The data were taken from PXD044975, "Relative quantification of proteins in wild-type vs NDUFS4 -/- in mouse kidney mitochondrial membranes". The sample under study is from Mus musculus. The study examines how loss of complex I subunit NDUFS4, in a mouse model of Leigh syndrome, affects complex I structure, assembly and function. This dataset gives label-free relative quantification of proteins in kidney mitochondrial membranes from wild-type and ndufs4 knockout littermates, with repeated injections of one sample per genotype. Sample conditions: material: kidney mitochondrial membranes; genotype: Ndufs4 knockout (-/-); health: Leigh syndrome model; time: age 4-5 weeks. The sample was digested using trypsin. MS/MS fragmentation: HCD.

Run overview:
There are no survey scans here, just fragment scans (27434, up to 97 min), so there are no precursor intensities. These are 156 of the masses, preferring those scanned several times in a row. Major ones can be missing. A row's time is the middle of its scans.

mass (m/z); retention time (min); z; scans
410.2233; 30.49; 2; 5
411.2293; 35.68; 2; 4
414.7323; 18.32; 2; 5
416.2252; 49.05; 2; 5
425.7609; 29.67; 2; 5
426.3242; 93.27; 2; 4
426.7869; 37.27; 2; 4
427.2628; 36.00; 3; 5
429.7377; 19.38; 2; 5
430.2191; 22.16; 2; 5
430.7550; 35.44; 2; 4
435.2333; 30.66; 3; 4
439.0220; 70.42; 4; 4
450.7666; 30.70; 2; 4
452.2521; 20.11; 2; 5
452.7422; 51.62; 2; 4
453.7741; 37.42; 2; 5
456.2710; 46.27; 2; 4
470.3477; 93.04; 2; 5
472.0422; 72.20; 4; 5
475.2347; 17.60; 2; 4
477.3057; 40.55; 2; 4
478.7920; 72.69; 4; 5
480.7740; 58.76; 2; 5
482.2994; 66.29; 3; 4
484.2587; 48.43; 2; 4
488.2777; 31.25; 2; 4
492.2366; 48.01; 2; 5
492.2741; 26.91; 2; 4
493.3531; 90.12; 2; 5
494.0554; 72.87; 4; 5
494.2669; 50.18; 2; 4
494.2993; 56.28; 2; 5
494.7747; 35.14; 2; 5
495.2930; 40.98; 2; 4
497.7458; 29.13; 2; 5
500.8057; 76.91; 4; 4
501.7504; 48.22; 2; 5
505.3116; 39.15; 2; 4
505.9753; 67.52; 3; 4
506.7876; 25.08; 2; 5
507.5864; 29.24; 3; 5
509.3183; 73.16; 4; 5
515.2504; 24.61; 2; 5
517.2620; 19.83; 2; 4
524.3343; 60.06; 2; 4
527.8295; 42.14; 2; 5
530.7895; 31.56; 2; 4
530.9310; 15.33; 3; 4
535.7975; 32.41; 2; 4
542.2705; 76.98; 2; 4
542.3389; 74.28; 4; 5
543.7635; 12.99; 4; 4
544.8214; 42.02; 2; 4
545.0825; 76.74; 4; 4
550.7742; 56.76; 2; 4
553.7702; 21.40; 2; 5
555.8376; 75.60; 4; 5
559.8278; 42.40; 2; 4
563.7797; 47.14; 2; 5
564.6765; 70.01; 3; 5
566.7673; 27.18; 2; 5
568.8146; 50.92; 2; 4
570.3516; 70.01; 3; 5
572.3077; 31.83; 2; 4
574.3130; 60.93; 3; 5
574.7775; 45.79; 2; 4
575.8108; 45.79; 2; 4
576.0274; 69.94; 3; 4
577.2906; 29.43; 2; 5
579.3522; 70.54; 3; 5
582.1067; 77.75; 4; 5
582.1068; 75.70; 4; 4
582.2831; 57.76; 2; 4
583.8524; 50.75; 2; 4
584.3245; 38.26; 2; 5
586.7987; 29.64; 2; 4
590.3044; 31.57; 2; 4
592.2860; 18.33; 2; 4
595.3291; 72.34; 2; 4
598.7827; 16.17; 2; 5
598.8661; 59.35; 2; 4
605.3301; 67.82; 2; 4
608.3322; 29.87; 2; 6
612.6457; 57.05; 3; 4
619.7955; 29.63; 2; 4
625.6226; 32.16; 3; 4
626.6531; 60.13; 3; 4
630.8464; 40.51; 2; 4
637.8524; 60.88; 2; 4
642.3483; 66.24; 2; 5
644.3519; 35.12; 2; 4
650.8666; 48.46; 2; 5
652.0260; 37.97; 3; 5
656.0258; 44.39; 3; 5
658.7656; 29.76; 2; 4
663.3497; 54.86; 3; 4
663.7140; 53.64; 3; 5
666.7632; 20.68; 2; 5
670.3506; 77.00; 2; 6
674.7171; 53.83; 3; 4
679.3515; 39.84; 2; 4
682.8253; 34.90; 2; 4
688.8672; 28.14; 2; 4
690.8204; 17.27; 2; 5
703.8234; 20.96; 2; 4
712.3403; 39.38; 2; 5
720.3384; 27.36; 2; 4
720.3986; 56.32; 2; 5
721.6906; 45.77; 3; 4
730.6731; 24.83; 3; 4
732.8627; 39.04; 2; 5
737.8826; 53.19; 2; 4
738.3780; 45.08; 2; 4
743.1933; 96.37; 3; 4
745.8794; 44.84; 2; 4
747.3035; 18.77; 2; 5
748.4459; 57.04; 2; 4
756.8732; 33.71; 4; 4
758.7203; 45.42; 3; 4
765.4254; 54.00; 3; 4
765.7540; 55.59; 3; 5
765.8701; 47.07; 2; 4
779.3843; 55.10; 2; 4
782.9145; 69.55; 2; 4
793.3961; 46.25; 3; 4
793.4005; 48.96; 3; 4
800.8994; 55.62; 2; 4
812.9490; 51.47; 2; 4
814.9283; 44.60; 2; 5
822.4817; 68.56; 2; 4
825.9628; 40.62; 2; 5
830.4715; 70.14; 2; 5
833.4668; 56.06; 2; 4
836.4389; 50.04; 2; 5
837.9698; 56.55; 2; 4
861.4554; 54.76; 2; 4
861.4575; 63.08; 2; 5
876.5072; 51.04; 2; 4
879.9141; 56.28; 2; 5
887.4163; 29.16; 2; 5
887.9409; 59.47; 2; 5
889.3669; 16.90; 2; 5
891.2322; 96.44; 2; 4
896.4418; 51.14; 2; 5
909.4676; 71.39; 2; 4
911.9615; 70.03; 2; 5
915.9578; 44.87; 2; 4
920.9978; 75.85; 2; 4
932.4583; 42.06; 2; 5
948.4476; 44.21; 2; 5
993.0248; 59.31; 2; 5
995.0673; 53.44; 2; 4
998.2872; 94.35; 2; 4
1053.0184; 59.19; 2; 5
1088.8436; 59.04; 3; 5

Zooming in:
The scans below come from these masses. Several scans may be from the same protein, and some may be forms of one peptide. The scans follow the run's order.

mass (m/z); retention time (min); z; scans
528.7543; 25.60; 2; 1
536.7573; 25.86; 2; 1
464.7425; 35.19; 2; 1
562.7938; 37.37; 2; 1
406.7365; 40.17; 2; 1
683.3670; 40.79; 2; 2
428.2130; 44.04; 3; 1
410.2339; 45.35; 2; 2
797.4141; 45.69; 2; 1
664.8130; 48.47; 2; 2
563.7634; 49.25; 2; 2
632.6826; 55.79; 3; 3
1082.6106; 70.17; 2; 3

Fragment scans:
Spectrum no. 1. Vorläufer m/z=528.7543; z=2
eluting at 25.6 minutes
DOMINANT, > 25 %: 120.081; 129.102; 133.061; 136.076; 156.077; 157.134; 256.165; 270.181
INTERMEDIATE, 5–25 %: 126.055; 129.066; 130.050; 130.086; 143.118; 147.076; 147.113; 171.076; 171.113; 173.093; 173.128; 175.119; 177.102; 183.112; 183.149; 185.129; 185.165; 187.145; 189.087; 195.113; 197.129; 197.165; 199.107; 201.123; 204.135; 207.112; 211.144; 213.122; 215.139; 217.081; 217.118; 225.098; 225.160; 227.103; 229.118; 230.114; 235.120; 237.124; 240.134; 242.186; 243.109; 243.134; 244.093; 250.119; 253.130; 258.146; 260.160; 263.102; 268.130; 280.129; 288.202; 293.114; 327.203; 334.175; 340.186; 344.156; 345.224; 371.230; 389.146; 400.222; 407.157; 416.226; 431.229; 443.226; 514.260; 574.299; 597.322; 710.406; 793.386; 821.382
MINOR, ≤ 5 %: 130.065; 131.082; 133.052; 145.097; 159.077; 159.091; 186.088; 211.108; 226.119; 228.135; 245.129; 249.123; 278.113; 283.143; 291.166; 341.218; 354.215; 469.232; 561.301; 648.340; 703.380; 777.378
Explained peaks: 120.08 -> immonium F, 133.06 -> y1, 136.08 -> immonium Y, 225.16 -> b2-NH3, 242.19 -> b2, 263.10 -> y2-NH3, 280.13 -> y2, 371.23 -> b3, 389.15 -> internal-ENY-H2O, 407.16 -> internal-ENY, 648.34 -> b5, 777.38 -> b6
What it could be:
  IKENYEFN - highly likely, 95%

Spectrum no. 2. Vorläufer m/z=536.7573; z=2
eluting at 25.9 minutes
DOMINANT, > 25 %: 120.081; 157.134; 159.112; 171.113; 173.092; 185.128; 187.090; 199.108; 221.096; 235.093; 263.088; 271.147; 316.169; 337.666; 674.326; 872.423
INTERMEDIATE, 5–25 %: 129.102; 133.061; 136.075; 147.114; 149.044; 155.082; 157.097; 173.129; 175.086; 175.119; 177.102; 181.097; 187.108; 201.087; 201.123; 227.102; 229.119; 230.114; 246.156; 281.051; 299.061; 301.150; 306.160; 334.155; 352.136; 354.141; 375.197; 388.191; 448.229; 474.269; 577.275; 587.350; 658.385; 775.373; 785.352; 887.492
Explained peaks: 173.09 -> a2, 175.12 -> y1, 201.09 -> b2, 337.67 -> y5(2+), 388.19 -> y6(2+), 448.23 -> y3, 577.28 -> y4, 674.33 -> y5, 775.37 -> y6, 872.42 -> y7
What it could be:
  AEPTPESWR - almost certain, 99%

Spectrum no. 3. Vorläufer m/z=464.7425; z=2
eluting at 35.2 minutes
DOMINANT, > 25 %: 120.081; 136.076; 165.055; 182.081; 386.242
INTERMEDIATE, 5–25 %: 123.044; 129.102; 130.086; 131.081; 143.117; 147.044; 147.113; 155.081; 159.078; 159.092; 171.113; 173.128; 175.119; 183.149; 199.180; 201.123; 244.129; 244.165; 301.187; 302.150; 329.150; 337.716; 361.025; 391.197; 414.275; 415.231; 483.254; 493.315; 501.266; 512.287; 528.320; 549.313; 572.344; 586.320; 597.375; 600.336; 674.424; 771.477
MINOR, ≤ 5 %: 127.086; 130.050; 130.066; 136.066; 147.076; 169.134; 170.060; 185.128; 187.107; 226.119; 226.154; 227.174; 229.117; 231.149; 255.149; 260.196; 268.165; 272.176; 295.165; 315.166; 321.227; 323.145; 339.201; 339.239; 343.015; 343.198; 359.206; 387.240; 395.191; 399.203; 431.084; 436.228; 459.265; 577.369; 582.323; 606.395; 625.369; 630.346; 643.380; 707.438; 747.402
Explained peaks: 120.08 -> immonium F, 136.08 -> immonium Y, 182.08 -> y1, 226.12 -> b2-H2O, 244.13 -> b2, 315.17 -> b3, 329.15 -> y2, 483.25 -> b5-H2O, 501.27 -> b5, 572.34 -> a6, 582.32 -> b6-H2O, 600.34 -> b6, 747.40 -> b7
What it could be:
  KDAVSVFY - highly likely, 95%

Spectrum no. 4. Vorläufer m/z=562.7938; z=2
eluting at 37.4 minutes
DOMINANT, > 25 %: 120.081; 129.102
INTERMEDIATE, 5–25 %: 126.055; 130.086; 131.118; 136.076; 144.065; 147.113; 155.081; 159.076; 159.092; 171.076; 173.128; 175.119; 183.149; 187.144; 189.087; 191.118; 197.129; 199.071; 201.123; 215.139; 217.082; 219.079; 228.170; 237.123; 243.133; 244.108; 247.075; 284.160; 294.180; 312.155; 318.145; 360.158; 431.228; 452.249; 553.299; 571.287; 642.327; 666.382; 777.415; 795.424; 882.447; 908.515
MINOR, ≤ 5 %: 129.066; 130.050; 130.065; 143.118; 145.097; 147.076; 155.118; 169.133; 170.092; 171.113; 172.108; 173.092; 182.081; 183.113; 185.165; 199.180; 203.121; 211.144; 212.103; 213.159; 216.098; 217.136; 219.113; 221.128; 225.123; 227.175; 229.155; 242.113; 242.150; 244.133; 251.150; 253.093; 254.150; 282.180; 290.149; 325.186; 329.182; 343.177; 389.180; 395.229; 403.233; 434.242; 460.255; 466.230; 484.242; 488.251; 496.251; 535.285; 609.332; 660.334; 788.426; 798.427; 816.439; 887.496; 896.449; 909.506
Explained peaks: 120.08 -> immonium F, 129.10 -> y1-H2O, 130.09 -> y1-NH3, 147.11 -> y1, 189.09 -> a2, 199.07 -> b2-H2O, 217.08 -> b2, 294.18 -> y2, 312.16 -> b3-H2O, 395.23 -> y3, 434.24 -> y4-H2O, 452.25 -> y4, 535.29 -> y5-H2O, 553.30 -> y5, 666.38 -> y6, 777.42 -> y7-H2O, 795.42 -> y7, 908.52 -> y8
What it could be:
  DTIEITGTFK - almost certain, 99%

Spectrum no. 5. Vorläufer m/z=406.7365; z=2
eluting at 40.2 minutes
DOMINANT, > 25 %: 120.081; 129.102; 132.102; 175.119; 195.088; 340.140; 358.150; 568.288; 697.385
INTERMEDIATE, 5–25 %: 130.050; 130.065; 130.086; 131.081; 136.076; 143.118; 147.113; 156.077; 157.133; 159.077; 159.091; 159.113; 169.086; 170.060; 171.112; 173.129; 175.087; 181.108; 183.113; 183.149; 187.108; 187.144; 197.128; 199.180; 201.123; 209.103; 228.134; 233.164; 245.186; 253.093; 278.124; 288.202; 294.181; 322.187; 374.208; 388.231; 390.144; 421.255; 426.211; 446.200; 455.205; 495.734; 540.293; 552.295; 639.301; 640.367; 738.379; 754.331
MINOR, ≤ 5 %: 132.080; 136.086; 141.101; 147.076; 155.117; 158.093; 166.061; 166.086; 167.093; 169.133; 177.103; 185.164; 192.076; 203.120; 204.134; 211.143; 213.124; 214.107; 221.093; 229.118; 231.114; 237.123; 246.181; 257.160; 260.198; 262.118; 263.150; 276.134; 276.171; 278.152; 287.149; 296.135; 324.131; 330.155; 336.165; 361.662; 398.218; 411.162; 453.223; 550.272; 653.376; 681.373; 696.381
Explained peaks: 132.10 -> y1, 136.08 -> immonium Y, 167.09 -> a2, 195.09 -> b2, 245.19 -> y2, 330.16 -> a3, 340.14 -> b3-H2O, 358.15 -> b3, 374.21 -> internal-YPL, 455.21 -> b4, 540.29 -> a5, 550.27 -> b5-H2O, 568.29 -> b5, 653.38 -> a6, 681.37 -> b6
What it could be:
  HGYPLIL - highly likely, 95%

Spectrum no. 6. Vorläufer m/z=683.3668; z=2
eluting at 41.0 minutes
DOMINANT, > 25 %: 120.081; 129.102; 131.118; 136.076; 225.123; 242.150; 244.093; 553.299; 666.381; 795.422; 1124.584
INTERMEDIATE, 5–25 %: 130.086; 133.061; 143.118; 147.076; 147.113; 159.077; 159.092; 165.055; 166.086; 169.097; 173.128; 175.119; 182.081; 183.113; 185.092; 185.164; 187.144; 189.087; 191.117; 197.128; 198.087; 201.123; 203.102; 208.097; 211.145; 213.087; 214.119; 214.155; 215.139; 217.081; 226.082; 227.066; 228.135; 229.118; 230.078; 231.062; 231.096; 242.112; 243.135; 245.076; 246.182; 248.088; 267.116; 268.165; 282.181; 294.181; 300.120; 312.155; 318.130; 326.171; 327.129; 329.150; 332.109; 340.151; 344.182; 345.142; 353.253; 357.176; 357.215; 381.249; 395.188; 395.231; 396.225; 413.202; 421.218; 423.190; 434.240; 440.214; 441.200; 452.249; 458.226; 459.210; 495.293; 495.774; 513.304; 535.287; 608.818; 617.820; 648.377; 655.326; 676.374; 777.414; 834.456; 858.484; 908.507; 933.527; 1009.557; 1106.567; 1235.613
Compared with scan 4, the neutral mass is about 241.15 Da heavier. Shared peaks include scan 4's y1, y2, y3, y4, y5, y6, y7 and y8. Moved by the same mass: that scan's b2 to 458.23 (b4 here).
Explained peaks: 120.08 -> immonium F, 129.10 -> y1-H2O, 130.09 -> y1-NH3, 147.11 -> y1, 159.08 -> internal-TG, 187.14 -> internal-TI-CO, 189.09 -> internal-DT-CO, 197.13 -> internal-TI-H2O, 214.16 -> a2, 215.14 -> internal-TI, 217.08 -> internal-DT, 225.12 -> b2-NH3, 242.15 -> b2, 243.14 -> internal-IE, 244.09 -> internal-QD, 294.18 -> y2, 326.17 -> internal-TIE-H2O, 327.13 -> internal-QDT-H2O, 340.15 -> b3-NH3, 344.18 -> internal-TIE, 345.14 -> internal-QDT, 357.18 -> b3, 395.23 -> y3, 434.24 -> y4-H2O, 440.21 -> b4-H2O, 441.20 -> b4-NH3, 452.25 -> y4, 458.23 -> b4, 459.21 -> internal-DTIE, 535.29 -> y5-H2O, 553.30 -> y5, 617.82 -> y11-H2O(2+), 648.38 -> y6-H2O, 666.38 -> y6, 777.41 -> y7-H2O, 795.42 -> y7, 908.51 -> y8, 1009.56 -> y9, 1106.57 -> y10-H2O, 1124.58 -> y10, 1235.61 -> y11-NH3
What it could be:
  IQDTIEITGTFK - almost certain, 99%

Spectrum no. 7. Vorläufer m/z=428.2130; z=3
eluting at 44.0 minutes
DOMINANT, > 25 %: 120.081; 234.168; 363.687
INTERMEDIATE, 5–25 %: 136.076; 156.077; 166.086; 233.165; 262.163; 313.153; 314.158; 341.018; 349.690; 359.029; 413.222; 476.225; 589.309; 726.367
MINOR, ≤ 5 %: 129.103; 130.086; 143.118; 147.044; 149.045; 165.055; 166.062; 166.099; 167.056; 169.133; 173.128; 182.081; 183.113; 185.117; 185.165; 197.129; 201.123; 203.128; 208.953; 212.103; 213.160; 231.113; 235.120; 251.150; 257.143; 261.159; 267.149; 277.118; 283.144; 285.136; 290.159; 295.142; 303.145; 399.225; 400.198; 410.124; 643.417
Explained peaks: 120.08 -> immonium F, 136.08 -> immonium Y, 166.09 -> y1, 251.15 -> internal-IH, 277.12 -> y2-H2O, 363.69 -> b6(2+), 400.20 -> internal-HVY, 413.22 -> b7(2+), 476.23 -> b4, 589.31 -> b5, 726.37 -> b6
What it could be:
  RFGDIHVYEF - almost certain, 98%

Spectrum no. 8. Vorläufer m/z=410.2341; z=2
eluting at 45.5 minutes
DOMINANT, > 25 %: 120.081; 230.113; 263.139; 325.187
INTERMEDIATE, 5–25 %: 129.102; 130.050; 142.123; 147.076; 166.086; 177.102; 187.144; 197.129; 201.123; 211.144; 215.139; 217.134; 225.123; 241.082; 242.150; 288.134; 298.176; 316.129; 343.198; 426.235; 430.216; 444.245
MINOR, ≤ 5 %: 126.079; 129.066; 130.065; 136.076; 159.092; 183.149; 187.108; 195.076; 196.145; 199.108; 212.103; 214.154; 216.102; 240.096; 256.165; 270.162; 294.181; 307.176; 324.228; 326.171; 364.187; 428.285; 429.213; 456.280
Explained peaks: 120.08 -> immonium F, 166.09 -> y1, 187.14 -> a2, 197.13 -> b2-H2O, 199.11 -> internal-TP, 212.10 -> internal-TQ-H2O, 214.15 -> internal-QL-CO, 215.14 -> b2, 230.11 -> internal-TQ, 242.15 -> internal-QL, 263.14 -> y2, 325.19 -> b3-H2O, 326.17 -> b3-NH3, 343.20 -> b3, 364.19 -> y3, 428.29 -> a4, 444.25 -> internal-TQLT, 456.28 -> b4
What it could be:
  ITQLTPF - highly likely, 95%

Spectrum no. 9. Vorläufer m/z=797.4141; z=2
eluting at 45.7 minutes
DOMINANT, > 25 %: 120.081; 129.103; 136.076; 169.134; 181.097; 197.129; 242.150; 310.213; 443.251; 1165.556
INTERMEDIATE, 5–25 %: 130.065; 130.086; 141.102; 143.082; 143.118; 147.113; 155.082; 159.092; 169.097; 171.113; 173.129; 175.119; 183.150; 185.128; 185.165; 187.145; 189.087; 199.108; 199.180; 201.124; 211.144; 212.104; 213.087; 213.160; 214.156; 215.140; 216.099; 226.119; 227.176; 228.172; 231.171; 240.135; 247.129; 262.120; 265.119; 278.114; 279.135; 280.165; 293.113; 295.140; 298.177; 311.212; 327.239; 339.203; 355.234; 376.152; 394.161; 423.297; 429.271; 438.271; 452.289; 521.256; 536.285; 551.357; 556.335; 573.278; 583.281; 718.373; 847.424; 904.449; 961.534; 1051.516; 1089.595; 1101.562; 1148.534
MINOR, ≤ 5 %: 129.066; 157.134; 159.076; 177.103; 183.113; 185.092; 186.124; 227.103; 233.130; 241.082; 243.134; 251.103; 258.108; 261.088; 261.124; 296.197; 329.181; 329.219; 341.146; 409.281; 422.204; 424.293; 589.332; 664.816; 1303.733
Explained peaks: 120.08 -> immonium F, 211.14 -> b2-NH3, 213.16 -> y2-H2O, 228.17 -> b2, 231.17 -> y2, 311.21 -> b3-H2O, 329.22 -> b3, 424.29 -> b4-H2O, 429.27 -> y4, 583.28 -> b10(2+), 589.33 -> b5, 718.37 -> b6, 847.42 -> b7, 904.45 -> b8, 1051.52 -> b9, 1101.56 -> b10-CH4SO, 1148.53 -> b10-NH3, 1165.56 -> b10
What it could be:
  KVTLM[+15.9949]EEGFNPTVI - highly likely, 95%

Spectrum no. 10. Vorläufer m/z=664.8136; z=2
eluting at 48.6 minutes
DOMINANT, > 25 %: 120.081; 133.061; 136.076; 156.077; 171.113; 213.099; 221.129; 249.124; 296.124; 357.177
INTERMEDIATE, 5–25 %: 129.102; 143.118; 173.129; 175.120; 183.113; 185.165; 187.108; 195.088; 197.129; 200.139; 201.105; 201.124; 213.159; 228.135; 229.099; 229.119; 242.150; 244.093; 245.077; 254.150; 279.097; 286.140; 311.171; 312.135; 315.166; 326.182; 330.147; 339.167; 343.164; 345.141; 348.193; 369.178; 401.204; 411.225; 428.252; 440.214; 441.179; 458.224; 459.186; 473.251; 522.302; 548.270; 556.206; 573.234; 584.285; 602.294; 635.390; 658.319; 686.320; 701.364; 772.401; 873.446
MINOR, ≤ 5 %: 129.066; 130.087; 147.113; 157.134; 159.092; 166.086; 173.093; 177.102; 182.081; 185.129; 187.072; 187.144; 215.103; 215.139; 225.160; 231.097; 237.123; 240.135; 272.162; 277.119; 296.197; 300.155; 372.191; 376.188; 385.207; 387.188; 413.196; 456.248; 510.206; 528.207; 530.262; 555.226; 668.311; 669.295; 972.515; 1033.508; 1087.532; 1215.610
Explained peaks: no assignments
What it could be: no confident match

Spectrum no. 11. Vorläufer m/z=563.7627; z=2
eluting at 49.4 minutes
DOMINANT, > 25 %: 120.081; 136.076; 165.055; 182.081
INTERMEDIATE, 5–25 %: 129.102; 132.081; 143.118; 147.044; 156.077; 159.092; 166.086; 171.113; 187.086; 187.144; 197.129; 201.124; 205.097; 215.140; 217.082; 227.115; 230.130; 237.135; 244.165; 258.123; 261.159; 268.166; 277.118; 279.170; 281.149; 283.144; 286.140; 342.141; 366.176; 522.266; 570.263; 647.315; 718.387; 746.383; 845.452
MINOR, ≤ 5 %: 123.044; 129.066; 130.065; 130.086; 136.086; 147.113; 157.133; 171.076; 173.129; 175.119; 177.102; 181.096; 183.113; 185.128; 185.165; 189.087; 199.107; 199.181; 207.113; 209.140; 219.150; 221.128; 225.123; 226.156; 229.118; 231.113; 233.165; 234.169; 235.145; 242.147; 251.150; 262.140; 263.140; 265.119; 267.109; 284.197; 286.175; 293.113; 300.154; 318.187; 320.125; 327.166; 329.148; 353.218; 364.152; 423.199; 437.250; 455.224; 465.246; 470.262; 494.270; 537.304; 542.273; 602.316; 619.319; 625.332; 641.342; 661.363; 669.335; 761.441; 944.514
Explained peaks: 120.08 -> immonium F, 136.08 -> immonium Y, 166.09 -> y1, 177.10 -> a2, 187.09 -> b2-H2O, 205.10 -> b2, 277.12 -> y2-H2O, 286.14 -> internal-GDI, 320.13 -> b3, 366.18 -> internal-DIH, 423.20 -> internal-GDIH, 465.25 -> internal-DIHV, 542.27 -> a5, 570.26 -> b5, 641.34 -> a6, 669.34 -> b6
What it could be:
  FGDIHVYEF - about even, 50%
  other - about even, 50%

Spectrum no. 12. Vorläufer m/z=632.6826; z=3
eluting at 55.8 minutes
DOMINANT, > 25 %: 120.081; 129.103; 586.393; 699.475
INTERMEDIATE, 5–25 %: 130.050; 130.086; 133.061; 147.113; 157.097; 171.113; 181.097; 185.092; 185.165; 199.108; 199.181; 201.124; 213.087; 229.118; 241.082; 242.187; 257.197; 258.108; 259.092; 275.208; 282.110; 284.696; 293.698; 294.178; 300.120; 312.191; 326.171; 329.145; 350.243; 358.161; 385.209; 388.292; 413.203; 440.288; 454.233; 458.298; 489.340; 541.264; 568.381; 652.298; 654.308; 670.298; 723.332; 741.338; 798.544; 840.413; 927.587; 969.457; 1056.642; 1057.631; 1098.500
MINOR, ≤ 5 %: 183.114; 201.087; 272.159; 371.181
Explained peaks: 129.10 -> y1-H2O, 130.09 -> y1-NH3, 147.11 -> y1, 157.10 -> a2, 171.11 -> internal-AV, 181.10 -> internal-PT-H2O, 185.09 -> b2, 199.11 -> internal-PT, 201.09 -> internal-EA, 201.12 -> internal-DL-CO, 213.09 -> internal-PD, 229.12 -> internal-DL, 241.08 -> internal-EE-H2O, 242.19 -> internal-LK, 257.20 -> y2-H2O, 258.11 -> internal-QE, 259.09 -> internal-EE, 275.21 -> y2, 282.11 -> b3-H2O, 284.70 -> y5-H2O(2+), 293.70 -> y5(2+), 300.12 -> b3, 312.19 -> internal-LPT, 326.17 -> internal-PDL, 329.15 -> internal-QEA, 350.24 -> y6(2+), 358.16 -> internal-VEE, 385.21 -> a4, 388.29 -> y3, 413.20 -> b4, 440.29 -> internal-PTLK, 454.23 -> internal-PDLQ, 489.34 -> y4, 541.26 -> b5, 568.38 -> y5-H2O, 586.39 -> y5, 652.30 -> b6-H2O, 654.31 -> internal-PDLQEA, 670.30 -> b6, 699.48 -> y6, 723.33 -> b7-H2O, 741.34 -> b7, 798.54 -> y7, 840.41 -> b8, 927.59 -> y8, 969.46 -> b9, 1056.64 -> y9, 1098.50 -> b10
What it could be:
  SPDLQEAVEEVLPTLKK - highly likely, 95%

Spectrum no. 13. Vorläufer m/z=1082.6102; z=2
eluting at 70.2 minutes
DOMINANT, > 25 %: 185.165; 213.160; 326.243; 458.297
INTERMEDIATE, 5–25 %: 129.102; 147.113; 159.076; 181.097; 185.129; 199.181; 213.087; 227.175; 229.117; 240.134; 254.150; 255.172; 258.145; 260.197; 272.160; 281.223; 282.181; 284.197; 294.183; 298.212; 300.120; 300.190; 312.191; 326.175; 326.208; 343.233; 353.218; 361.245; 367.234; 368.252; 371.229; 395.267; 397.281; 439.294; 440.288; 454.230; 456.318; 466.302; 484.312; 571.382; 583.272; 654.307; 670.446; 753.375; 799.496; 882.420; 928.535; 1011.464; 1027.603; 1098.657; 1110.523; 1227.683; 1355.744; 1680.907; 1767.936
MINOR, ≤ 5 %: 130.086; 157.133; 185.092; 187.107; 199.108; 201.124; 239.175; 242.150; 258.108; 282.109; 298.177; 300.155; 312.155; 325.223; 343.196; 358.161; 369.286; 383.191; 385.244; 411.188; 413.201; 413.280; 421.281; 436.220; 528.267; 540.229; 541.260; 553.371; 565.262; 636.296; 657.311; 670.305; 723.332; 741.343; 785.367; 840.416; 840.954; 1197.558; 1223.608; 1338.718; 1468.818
Explained peaks: 129.10 -> y1-H2O, 130.09 -> y1-NH3, 147.11 -> y1, 157.13 -> internal-LA-CO, 159.08 -> internal-AS, 181.10 -> internal-PT-H2O, 185.09 -> internal-SP, 185.13 -> internal-LA, 185.17 -> a2, 199.11 -> internal-PT, 199.18 -> internal-LL-CO, 201.12 -> internal-DL-CO, 213.09 -> internal-PD, 213.16 -> b2, 227.18 -> internal-LL, 229.12 -> internal-DL, 242.15 -> internal-LQ, 254.15 -> internal-LAS-H2O, 258.11 -> internal-QE, 260.20 -> y2, 272.16 -> internal-LAS, 282.11 -> internal-SPD-H2O, 294.18 -> internal-LPT-H2O, 298.21 -> internal-LLA, 300.12 -> internal-SPD, 300.16 -> internal-EAV, 312.19 -> internal-LPT, 326.24 -> b3, 343.23 -> y3-H2O, 358.16 -> internal-VEE, 361.25 -> y3, 369.29 -> a4, 385.24 -> internal-LLAS, 397.28 -> b4, 413.20 -> internal-SPDL, 440.29 -> y4-H2O, 454.23 -> internal-PDLQ, 456.32 -> a5, 458.30 -> y4, 466.30 -> b5-H2O, 484.31 -> b5, 553.37 -> y5-H2O, 571.38 -> y5, 583.27 -> internal-PDLQE, 654.31 -> internal-PDLQEA, 670.45 -> y6, 799.50 -> y7, 840.95 -> y15(2+), 928.54 -> y8, 1027.60 -> y9, 1227.68 -> y11, 1338.72 -> y12-NH3, 1355.74 -> y12, 1468.82 -> y13, 1680.91 -> y15, 1767.94 -> y16
What it could be:
  VLLASPDLQEAVEEVLPTLK - almost certain, 99%

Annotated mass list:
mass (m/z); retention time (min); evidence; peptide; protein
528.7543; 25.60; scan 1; IKENYEFN; Slc27a2
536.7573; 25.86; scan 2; AEPTPESWR; Slc27a2
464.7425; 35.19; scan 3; KDAVSVFY; Slc27a2
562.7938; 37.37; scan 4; DTIEITGTFK; Slc27a2
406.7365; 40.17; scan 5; HGYPLIL; Hibadh
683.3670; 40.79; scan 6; IQDTIEITGTFK; Slc27a2
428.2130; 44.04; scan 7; RFGDIHVYEF; Slc27a2
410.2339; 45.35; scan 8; ITQLTPF; Slc27a2
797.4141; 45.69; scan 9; KVTLM[+15.9949]EEGFNPTVI; Slc27a2
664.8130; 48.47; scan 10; unknown; -
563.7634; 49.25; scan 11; FGDIHVYEF (only a guess); Slc27a2, if the peptide is right
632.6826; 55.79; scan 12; SPDLQEAVEEVLPTLKK; Slc27a2
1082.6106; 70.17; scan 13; VLLASPDLQEAVEEVLPTLK; Slc27a2

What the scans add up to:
- Scans 1, 2, 3, 4, 6, 7, 8, 9, 12 and 13: 10 peptides of Long-chain fatty acid transport protein 2 (Slc27a2, O35488). These scans cover residues 154-181, 203-211, 352-361, 429-435, 531-538, 561-572 and 575-588 of its 620 residues. Scan 11 may belong here too.